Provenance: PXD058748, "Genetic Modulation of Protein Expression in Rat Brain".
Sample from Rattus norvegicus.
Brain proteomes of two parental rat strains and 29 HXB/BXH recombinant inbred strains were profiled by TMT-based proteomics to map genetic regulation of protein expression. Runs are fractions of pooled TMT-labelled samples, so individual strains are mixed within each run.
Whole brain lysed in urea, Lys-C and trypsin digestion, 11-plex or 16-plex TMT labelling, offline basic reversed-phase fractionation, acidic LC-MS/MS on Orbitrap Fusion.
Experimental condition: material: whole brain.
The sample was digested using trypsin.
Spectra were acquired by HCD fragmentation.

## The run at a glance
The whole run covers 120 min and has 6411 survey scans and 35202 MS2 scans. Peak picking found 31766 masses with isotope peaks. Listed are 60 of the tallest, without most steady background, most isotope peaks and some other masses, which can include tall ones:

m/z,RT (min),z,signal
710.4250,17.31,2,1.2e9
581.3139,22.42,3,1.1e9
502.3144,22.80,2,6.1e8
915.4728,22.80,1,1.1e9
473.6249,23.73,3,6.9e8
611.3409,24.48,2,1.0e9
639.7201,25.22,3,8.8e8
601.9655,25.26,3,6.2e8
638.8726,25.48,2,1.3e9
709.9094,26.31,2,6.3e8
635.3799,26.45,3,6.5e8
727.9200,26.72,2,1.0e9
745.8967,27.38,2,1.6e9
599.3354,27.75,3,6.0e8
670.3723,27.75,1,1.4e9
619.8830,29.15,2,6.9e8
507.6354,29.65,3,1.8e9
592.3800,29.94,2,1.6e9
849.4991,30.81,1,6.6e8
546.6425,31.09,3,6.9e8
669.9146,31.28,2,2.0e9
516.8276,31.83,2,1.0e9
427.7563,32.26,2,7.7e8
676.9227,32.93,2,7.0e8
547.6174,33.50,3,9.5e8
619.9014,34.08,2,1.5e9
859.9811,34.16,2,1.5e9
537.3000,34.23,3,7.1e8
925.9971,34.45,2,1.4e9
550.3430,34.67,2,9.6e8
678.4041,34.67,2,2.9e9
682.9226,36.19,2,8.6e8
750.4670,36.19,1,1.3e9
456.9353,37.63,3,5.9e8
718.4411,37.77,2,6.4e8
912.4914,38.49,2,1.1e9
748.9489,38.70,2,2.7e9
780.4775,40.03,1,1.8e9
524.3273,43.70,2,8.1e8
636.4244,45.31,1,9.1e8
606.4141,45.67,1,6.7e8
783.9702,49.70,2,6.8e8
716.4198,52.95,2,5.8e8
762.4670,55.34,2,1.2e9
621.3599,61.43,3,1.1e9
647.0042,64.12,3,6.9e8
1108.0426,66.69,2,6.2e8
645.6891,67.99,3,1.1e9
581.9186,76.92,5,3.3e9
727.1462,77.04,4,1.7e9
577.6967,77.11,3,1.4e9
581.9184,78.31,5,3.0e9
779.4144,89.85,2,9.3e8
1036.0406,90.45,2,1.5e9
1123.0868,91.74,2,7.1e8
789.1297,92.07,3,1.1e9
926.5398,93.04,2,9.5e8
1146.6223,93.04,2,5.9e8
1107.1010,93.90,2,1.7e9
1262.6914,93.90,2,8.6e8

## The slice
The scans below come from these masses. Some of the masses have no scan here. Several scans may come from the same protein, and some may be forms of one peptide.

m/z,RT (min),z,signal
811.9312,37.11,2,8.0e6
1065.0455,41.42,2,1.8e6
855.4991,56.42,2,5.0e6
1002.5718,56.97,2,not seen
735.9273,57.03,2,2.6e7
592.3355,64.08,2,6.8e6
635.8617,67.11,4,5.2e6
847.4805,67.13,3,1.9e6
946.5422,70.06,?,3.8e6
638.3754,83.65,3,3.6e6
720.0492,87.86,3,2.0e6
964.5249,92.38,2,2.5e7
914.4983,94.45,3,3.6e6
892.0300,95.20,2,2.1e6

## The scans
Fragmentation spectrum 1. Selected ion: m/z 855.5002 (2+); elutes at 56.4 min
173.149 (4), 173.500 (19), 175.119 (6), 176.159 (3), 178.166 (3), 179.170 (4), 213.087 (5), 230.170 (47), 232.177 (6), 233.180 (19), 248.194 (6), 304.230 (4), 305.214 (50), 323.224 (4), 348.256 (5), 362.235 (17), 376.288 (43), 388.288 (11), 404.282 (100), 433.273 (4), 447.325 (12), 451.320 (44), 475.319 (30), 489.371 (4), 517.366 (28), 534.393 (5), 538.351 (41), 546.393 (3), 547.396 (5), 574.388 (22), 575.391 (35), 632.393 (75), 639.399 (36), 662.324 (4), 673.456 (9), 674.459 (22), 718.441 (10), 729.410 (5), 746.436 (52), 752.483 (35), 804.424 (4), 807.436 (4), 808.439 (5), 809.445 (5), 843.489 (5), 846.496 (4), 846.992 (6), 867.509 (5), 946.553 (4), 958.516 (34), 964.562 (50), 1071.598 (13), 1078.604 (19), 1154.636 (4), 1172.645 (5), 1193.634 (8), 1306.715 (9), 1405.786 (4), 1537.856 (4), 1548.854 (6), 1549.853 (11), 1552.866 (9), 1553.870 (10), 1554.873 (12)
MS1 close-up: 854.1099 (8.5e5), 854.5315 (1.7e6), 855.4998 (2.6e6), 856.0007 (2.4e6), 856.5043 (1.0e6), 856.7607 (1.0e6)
Peptide call: [+304.2071]-VLDNPDLTSK[+304.2071] (very strong, 99%)
Protein: Connector enhancer of kinase suppressor of ras 2 (Cnksr2, Q9Z1T4)
Fragment assignments:
mz,ion
213.087,internal-PD
305.214,cleaved tag
376.288,a1
404.282,b1
451.320,y1
489.371,a2
517.366,b2
538.351,y2
632.393,b3
639.399,y3
718.441,a4
729.410,b4-NH3
746.436,b4
752.483,y4
843.489,b5
846.496,parent-H2O^2+
846.992,parent-NH3^2+
867.509,y5
946.553,y6-H2O
958.516,b6
964.562,y6
1071.598,b7
1078.604,y7
1154.636,b8-H2O
1172.645,b8
1193.634,y8
1306.715,y9

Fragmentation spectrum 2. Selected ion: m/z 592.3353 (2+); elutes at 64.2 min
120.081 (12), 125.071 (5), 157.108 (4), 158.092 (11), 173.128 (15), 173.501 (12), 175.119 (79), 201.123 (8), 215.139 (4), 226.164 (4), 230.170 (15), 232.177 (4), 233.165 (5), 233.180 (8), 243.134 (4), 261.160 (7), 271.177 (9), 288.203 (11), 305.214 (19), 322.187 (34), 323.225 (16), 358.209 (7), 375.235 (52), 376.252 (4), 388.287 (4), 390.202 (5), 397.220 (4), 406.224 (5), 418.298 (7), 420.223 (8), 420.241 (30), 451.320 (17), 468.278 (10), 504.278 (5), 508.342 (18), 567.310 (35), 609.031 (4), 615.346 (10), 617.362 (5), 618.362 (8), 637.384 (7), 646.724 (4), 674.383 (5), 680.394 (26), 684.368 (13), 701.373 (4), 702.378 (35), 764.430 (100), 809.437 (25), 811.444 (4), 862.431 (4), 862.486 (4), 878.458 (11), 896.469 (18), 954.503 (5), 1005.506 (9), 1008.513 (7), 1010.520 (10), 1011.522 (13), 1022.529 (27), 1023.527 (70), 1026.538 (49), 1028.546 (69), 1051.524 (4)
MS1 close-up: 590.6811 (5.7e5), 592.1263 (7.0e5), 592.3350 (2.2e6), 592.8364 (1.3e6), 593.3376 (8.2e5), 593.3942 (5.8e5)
Peptide call: [+304.2071]-DFLESIR (very strong, 99%)
Protein: Exocyst complex component (Exoc6b, A0ABK0M2U2)
Fragment assignments:
mz,ion
120.081,imm. F
157.108,y1-H2O
158.092,y1-NH3
173.128,internal-SI-CO
175.119,y1
201.123,internal-SI
215.139,internal-LE-CO
233.165,internal-FL-CO
243.134,internal-LE
261.160,internal-FL
271.177,y2-NH3
288.203,y2
305.214,cleaved tag
358.209,y3-NH3
375.235,y3
390.202,internal-FLE
420.241,b1
504.278,y4
567.310,b2
617.362,y5
680.394,b3
764.430,y6
809.437,b4
878.458,b5-H2O
896.469,b5

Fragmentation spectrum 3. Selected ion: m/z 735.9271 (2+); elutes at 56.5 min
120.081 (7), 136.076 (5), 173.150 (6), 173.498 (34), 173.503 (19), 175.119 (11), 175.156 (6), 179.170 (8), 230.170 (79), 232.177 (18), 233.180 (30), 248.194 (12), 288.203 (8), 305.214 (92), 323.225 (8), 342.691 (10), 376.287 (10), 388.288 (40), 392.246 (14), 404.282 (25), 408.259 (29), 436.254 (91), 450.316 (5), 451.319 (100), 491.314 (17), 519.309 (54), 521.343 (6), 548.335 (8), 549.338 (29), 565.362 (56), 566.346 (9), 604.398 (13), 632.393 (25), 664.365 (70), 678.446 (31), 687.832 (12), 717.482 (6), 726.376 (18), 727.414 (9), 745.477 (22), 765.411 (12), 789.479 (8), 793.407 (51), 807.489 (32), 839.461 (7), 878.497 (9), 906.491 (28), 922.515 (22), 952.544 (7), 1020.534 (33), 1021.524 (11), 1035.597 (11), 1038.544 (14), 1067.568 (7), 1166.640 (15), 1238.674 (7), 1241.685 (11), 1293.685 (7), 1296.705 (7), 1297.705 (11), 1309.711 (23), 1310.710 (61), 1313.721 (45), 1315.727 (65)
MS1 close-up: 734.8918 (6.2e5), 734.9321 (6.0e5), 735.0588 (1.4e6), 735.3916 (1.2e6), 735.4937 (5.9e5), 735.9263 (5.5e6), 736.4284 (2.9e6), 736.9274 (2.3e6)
Peptide call: [+304.2071]-MIDELNK[+304.2071] (very strong, 99%)
Protein: Phosphatase and actin regulator 1 (Phactr1, P62024)
Fragment assignments:
mz,ion
305.214,cleaved tag
408.259,a1
436.254,b1
451.319,y1
521.343,a2
548.335,y2-NH3
549.338,b2
565.362,y2
664.365,b3
678.446,y3
727.414,parent-NH3^2+
765.411,a4
789.479,y4-H2O
793.407,b4
807.489,y4
878.497,a5
906.491,b5
922.515,y5
1020.534,b6
1035.597,y6

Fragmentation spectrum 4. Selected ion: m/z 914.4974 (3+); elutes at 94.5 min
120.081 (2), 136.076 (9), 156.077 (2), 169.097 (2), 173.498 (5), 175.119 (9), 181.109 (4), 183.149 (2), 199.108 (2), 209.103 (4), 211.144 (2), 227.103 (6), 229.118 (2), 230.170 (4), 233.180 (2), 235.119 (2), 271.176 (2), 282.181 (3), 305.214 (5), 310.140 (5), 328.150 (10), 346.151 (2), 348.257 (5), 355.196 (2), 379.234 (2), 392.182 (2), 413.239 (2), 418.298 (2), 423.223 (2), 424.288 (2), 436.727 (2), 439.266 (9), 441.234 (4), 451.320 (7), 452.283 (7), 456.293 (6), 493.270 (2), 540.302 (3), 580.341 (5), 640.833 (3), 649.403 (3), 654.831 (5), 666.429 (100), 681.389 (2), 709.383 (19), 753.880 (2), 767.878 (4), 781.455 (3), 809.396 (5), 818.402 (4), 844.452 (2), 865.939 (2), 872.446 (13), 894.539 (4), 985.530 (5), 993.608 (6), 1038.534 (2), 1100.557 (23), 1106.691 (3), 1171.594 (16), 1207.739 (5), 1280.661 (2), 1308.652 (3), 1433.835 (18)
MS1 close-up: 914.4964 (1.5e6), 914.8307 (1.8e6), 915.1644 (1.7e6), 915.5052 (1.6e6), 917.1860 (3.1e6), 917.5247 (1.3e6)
Peptide call: [+304.2071]-FQEYIDAHPETIVLDPLPAIR (very strong, 99%)
Protein: Inositol-tetrakisphosphate 1-kinase (Itpk1, A0A0G2K7L4)
Fragment assignments:
mz,ion
120.081,imm. F
136.076,imm. Y
169.097,internal-PA
175.119,y1
181.109,internal-AH-CO
183.149,internal-PL-CO
199.108,internal-PE-CO
209.103,internal-AH
211.144,internal-PL
227.103,internal-PE
229.118,internal-ID
235.119,internal-HP
271.176,y2-NH3
282.181,internal-LPA
305.214,cleaved tag
310.140,internal-PET-H2O
328.150,internal-PET
379.234,internal-PLPA
392.182,internal-YID
423.223,internal-DPLP
424.288,a1
439.266,y4-NH3
441.234,internal-PETI
452.283,b1
456.293,y4
540.302,internal-PETIV
580.341,b2
649.403,y6-NH3
654.831,b8^2+
666.429,y6
681.389,a3
709.383,b3
767.878,b10^2+
781.455,y7
809.396,b11-H2O^2+
818.402,b11^2+
844.452,a4
865.939,b12-H2O^2+
872.446,b4
894.539,y8
985.530,b5
993.608,y9
1038.534,b15^2+
1100.557,b6
1106.691,y10
1171.594,b7
1207.739,y11
1280.661,a8
1308.652,b8
1433.835,y13

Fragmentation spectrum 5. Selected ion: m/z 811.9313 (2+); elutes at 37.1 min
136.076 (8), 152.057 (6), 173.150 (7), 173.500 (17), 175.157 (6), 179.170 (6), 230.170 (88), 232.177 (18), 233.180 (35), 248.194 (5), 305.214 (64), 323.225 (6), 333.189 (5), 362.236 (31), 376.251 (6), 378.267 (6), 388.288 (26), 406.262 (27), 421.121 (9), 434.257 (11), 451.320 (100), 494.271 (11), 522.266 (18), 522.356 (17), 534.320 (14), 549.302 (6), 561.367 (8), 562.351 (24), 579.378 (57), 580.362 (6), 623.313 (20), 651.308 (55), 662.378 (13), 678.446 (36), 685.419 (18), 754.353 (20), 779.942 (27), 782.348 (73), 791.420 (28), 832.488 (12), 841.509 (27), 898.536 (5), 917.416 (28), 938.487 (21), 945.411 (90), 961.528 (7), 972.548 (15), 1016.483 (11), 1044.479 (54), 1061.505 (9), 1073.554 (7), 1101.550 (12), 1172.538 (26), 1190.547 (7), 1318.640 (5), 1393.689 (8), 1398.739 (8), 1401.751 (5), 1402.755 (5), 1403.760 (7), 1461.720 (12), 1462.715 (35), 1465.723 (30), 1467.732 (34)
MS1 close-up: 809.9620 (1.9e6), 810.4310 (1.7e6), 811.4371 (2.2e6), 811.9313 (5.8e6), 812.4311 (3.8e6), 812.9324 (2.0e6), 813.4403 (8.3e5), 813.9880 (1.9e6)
Peptide call: [+304.2071]-GC[+57.0215]EMYVQK[+304.2071] (very strong, 99%)
Protein: cAMP-dependent protein kinase type I-beta regulatory subunit (Prkar1b, P81377)
Fragment assignments:
mz,ion
136.076,imm. Y
305.214,cleaved tag
362.236,b1
421.121,internal-C[+57.0215]EM
451.320,y1
494.271,a2
522.266,b2
561.367,y2-H2O
562.351,y2-NH3
579.378,y2
623.313,a3
651.308,b3
678.446,y3
754.353,a4
782.348,b4
841.509,y4
917.416,a5
945.411,b5
972.548,y5
1016.483,a6
1044.479,b6
1172.538,b7

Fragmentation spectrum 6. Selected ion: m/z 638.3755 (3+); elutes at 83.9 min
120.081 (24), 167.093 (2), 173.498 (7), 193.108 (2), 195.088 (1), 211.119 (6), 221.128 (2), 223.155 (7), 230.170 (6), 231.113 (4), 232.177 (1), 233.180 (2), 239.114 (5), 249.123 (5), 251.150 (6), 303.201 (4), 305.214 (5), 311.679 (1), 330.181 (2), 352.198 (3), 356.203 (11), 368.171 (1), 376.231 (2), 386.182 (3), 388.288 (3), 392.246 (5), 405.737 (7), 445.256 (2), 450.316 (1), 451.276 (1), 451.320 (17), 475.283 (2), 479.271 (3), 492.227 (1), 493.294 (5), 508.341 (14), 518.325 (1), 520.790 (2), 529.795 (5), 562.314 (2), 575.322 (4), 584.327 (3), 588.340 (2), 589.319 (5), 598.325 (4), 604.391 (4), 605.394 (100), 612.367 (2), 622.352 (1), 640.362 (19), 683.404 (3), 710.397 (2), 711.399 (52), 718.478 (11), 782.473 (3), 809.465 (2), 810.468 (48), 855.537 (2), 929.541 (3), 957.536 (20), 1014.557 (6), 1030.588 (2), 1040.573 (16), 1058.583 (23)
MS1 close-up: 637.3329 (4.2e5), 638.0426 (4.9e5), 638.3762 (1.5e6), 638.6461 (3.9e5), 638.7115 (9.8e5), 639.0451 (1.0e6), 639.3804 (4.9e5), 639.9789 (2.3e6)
Peptide call: [+304.2071]-STFAVFTHLPGK[+304.2071] (very strong, 99%)
Protein: Exocyst complex component (Exoc6b, A0ABK0M2U2)
Fragment assignments:
mz,ion
120.081,imm. F
211.119,internal-TH-CO
221.128,internal-TF-CO
223.155,internal-HL-CO
231.113,internal-TF-H2O
239.114,internal-TH
249.123,internal-TF
251.150,internal-HL
303.201,y3^2+
305.214,cleaved tag
352.198,internal-THL
368.171,internal-FTH-H2O
386.182,internal-FTH
392.246,b1
451.320,y1
475.283,b2-H2O
493.294,b2
508.341,y2
589.319,b8-H2O^2+
598.325,b8^2+
605.394,y3
612.367,a3
622.352,b3-H2O
640.362,b3
683.404,a4
711.399,b4
718.478,y4
782.473,a5
810.468,b5
855.537,y5
929.541,a6
957.536,b6
1030.588,a7
1040.573,b7-H2O
1058.583,b7

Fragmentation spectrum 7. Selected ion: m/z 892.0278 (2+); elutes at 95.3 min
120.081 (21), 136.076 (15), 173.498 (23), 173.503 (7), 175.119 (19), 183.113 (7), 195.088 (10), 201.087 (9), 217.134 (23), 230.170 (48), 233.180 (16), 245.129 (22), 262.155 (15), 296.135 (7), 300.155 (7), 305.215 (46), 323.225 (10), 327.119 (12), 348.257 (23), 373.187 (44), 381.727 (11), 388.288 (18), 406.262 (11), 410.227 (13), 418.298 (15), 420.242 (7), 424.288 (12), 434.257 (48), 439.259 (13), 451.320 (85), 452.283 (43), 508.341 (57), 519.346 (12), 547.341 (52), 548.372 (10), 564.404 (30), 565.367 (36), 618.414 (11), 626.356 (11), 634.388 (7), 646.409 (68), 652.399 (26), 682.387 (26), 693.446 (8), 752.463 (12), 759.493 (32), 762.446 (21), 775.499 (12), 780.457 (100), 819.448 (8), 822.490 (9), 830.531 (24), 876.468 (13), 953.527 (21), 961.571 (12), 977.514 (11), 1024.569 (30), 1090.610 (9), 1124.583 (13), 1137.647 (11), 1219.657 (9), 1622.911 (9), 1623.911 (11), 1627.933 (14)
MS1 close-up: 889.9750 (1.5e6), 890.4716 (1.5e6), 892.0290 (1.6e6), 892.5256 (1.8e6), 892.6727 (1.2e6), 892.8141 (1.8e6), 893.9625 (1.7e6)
Peptide call: [+304.2071]-ELVIAMEELK[+304.2071] (very strong, 99%)
Protein: Exocyst complex component (Exoc6b, A0ABK0M2U2)
Fragment assignments:
mz,ion
305.215,cleaved tag
406.262,a1
434.257,b1
451.320,y1
519.346,a2
547.341,b2
564.404,y2
618.414,a3
646.409,b3
693.446,y3
759.493,b4
822.490,y4
830.531,b5
953.527,y5
961.571,b6
1024.569,y6
1090.610,b7
1137.647,y7
1219.657,b8

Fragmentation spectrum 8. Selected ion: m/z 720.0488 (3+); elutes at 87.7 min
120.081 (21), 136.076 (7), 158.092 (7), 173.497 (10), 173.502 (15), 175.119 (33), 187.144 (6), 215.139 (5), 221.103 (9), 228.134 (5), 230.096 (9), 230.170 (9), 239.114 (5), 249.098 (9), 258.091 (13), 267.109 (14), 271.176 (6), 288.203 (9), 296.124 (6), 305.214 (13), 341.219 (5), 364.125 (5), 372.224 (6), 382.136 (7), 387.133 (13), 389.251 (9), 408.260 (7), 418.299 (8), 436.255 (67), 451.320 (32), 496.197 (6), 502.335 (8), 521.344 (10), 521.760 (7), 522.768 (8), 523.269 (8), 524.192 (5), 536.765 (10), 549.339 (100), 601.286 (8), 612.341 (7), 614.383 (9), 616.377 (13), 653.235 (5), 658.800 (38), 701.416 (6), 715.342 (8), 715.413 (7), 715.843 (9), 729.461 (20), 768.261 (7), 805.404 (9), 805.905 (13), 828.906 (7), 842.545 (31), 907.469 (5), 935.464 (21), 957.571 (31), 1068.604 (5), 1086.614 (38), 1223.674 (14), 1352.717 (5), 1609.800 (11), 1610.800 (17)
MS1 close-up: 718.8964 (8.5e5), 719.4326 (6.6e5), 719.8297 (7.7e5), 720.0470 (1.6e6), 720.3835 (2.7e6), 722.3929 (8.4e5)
Peptide call: [+304.2071]-MIPC[+57.0215]EHEDLLNITLR (very strong, 99%)
Protein: Kinesin-associated protein 3 (Kifap3, A0A0G2K0P1)
Fragment assignments:
mz,ion
158.092,y1-NH3
175.119,y1
187.144,internal-IT-CO
215.139,internal-IT
228.134,internal-LN
230.096,internal-PC[+57.0215]-CO
239.114,internal-EH-CO
249.098,internal-EH-H2O
258.091,internal-PC[+57.0215]
267.109,internal-EH
271.176,y2-NH3
288.203,y2
305.214,cleaved tag
341.219,internal-LLN
364.125,internal-HED-H2O
372.224,y3-NH3
382.136,internal-HED
387.133,internal-PC[+57.0215]E
389.251,y3
408.260,a1
436.255,b1
502.335,y4
521.344,a2
524.192,internal-PC[+57.0215]EH
536.765,b6^2+
549.339,b2
601.286,b7^2+
612.341,y10^2+
616.377,y5
653.235,internal-PC[+57.0215]EHE
658.800,b8^2+
715.342,b9^2+
715.843,b9^2+ isotope
729.461,y6
768.261,internal-PC[+57.0215]EHED
805.404,y13^2+
805.905,y13^2+ isotope
828.906,b11^2+
842.545,y7
907.469,a5
935.464,b5
957.571,y8
1068.604,y9-H2O
1086.614,y9
1223.674,y10
1352.717,y11
1609.800,y13
1610.800,y13 isotope

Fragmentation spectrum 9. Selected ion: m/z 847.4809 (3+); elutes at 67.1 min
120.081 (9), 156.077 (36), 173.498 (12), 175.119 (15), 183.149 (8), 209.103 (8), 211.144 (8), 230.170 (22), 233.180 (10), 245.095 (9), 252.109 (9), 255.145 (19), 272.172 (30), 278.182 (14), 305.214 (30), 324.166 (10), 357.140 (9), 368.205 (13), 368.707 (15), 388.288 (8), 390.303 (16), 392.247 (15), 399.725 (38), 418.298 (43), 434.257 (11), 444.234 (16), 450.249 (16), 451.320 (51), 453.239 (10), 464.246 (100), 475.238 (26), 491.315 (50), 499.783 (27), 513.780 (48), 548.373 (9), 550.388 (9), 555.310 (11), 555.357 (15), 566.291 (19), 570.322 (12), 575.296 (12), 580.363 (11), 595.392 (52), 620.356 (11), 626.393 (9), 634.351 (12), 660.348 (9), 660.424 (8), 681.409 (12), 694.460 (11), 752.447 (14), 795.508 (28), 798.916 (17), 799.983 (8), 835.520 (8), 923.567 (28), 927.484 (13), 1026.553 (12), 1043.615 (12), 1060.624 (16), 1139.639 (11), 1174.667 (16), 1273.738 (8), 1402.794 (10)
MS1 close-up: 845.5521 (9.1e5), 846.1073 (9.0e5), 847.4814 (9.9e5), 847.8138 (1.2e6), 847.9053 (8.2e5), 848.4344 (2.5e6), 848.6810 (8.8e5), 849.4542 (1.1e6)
Peptide call: [+304.2071]-IHAGDEVIQVNHQTVPLIPR (very strong, 99%)
Protein: a variant or close relative of Connector enhancer of kinase suppressor of ras 2 (Cnksr2, Q9Z1T4)
Fragment assignments:
mz,ion
175.119,y1
183.149,internal-PL-CO
209.103,internal-HA
211.144,internal-PL
252.109,internal-NH
255.145,y2-NH3
272.172,y2
278.182,b2^2+
305.214,cleaved tag
390.303,a1
399.725,b5^2+
418.298,b1
464.246,b6^2+
513.780,b7^2+
555.357,b2
570.322,b8^2+
595.392,y5
626.393,b3
634.351,b9^2+
694.460,y6
795.508,y7
923.567,y8
927.484,b6
1026.553,b7
1060.624,y9
1139.639,b8
1174.667,y10
1273.738,y11

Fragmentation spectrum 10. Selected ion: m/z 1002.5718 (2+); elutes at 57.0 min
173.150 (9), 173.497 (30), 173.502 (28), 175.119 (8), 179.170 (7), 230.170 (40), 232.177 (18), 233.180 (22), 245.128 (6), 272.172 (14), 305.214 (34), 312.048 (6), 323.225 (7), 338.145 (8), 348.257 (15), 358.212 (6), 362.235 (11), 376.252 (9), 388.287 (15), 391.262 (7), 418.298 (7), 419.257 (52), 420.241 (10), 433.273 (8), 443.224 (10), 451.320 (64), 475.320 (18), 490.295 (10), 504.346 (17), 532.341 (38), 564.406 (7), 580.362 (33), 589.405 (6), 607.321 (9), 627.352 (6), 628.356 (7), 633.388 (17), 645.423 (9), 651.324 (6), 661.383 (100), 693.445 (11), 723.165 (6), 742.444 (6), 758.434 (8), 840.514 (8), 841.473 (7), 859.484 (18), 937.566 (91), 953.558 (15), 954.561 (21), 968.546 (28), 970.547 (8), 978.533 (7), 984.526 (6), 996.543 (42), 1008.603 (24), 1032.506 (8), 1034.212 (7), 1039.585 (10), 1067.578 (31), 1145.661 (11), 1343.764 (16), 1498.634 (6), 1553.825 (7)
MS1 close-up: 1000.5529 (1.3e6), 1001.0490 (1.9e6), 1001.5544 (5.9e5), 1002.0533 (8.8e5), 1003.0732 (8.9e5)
Peptide call: [+304.2071]-NIEPTHAPFIEK[+304.2071] (very strong, 99%)
Protein: Microtubule-actin cross-linking factor 1 (Macf1, D3ZHV2)
Fragment assignments:
mz,ion
245.128,internal-PF
305.214,cleaved tag
358.212,internal-PFI
391.262,a1
419.257,b1
451.320,y1
504.346,a2
532.341,b2
580.362,y2
633.388,a3
651.324,internal-PTHAPF
661.383,b3
693.445,y3
758.434,b4
840.514,y4
841.473,b5-H2O
859.484,b5
937.566,y5
968.546,a6
978.533,b6-H2O
996.543,b6
1008.603,y6
1039.585,a7
1067.578,b7
1145.661,y7
1343.764,y9
1553.825,b11

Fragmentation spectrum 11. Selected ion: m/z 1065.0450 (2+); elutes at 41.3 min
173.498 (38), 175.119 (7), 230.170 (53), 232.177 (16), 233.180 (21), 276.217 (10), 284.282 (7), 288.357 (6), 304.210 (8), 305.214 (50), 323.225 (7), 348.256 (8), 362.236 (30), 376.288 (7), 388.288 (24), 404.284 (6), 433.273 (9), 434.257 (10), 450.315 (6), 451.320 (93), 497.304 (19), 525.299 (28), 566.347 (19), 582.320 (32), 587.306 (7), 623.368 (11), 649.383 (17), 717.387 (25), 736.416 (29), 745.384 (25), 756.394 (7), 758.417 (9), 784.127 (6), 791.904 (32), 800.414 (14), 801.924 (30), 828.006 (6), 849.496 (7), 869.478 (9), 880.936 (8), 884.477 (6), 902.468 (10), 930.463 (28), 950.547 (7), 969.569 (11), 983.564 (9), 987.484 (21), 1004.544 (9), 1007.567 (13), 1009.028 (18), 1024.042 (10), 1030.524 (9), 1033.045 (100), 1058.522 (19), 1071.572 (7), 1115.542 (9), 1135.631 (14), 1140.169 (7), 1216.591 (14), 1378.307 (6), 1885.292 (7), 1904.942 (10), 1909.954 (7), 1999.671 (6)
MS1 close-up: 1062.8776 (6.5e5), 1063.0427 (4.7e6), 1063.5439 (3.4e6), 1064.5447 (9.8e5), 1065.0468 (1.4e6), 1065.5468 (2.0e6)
Peptide call: [+304.2071]-GYGYGQGAGTLSM[+15.9949]DK[+304.2071] (very strong, 99%)
Protein: Cysteine and glycine-rich protein 1 (Csrp1, P47875)
Fragment assignments:
mz,ion
305.214,cleaved tag
362.236,b1
451.320,y1
497.304,a2
525.299,b2
566.347,y2
582.320,b3
649.383,y3-CH4SO
717.387,a4
736.416,y4-CH4SO
745.384,b4
800.414,y4
849.496,y5-CH4SO
902.468,a6
930.463,b6
950.547,y6-CH4SO
987.484,b7
1007.567,y7-CH4SO
1030.524,a8
1033.045,parent-CH4SO^2+
1058.522,b8
1071.572,y7
1115.542,b9
1135.631,y9-CH4SO
1216.591,b10

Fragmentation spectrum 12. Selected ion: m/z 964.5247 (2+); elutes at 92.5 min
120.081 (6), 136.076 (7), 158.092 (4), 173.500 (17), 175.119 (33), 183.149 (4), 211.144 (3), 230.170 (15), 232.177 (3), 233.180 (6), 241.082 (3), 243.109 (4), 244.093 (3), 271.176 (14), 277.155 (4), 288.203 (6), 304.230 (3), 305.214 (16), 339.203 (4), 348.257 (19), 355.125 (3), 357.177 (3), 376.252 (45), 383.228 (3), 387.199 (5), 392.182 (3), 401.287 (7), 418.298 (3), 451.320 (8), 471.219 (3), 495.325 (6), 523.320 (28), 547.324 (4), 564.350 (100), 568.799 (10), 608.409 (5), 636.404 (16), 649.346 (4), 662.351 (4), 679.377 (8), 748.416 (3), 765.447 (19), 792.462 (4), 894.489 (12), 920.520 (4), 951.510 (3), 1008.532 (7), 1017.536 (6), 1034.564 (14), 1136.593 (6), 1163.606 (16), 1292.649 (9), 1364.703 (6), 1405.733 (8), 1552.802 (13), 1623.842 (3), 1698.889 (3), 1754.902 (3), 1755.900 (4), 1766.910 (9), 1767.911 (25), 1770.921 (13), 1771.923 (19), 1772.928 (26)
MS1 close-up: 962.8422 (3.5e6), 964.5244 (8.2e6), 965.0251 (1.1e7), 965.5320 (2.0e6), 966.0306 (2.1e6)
Peptide call: [+304.2071]-AFLEENQLDYIIR (very strong, 99%)
Protein: Serine/threonine-protein phosphatase 5 (Ppp5c, P53042)
Fragment assignments:
mz,ion
120.081,imm. F
136.076,imm. Y
158.092,y1-NH3
175.119,y1
243.109,internal-NQ
244.093,internal-EN
271.176,y2-NH3
277.155,internal-YI
288.203,y2
305.214,cleaved tag
348.257,a1
357.177,internal-QLD
376.252,b1
392.182,internal-LDY
401.287,y3
471.219,internal-NQLD
495.325,a2
523.320,b2
547.324,y4-NH3
564.350,y4
608.409,a3
636.404,b3
662.351,y5-NH3
679.377,y5
765.447,b4
792.462,y6
894.489,b5
920.520,y7
1008.532,b6
1017.536,y8-NH3
1034.564,y8
1136.593,b7
1163.606,y9
1292.649,y10
1364.703,b9
1405.733,y11
1552.802,y12

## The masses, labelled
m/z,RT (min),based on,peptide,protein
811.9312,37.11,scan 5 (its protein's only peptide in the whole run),[+304.2071]-GC[+57.0215]EMYVQK[+304.2071],Prkar1b (rests on one peptide)
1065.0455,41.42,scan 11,[+304.2071]-GYGYGQGAGTLSM[+15.9949]DK[+304.2071],Csrp1
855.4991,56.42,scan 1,[+304.2071]-VLDNPDLTSK[+304.2071],Cnksr2
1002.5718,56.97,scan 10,[+304.2071]-NIEPTHAPFIEK[+304.2071],Macf1
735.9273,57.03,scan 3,[+304.2071]-MIDELNK[+304.2071],Phactr1
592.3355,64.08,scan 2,[+304.2071]-DFLESIR,Exoc6b
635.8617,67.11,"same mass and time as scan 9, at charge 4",[+304.2071]-IHAGDEVIQVNHQTVPLIPR,a variant or close relative of Cnksr2
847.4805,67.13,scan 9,[+304.2071]-IHAGDEVIQVNHQTVPLIPR,a variant or close relative of Cnksr2
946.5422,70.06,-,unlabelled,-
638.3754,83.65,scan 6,[+304.2071]-STFAVFTHLPGK[+304.2071],Exoc6b
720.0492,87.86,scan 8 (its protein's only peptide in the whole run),[+304.2071]-MIPC[+57.0215]EHEDLLNITLR,Kifap3 (rests on one peptide)
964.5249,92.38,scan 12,[+304.2071]-AFLEENQLDYIIR,Ppp5c
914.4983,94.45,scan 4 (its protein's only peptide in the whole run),[+304.2071]-FQEYIDAHPETIVLDPLPAIR,Itpk1 (rests on one peptide)
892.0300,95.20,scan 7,[+304.2071]-ELVIAMEELK[+304.2071],Exoc6b

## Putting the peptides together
- Scans 1 and 9: 2 peptides of Connector enhancer of kinase suppressor of ras 2 (Cnksr2, Q9Z1T4) or of its close relatives.
- Scans 2, 6 and 7: 3 peptides of Exocyst complex component (Exoc6b, A0ABK0M2U2). These scans cover residues 108-117, 203-209 and 650-661 of its 814 residues.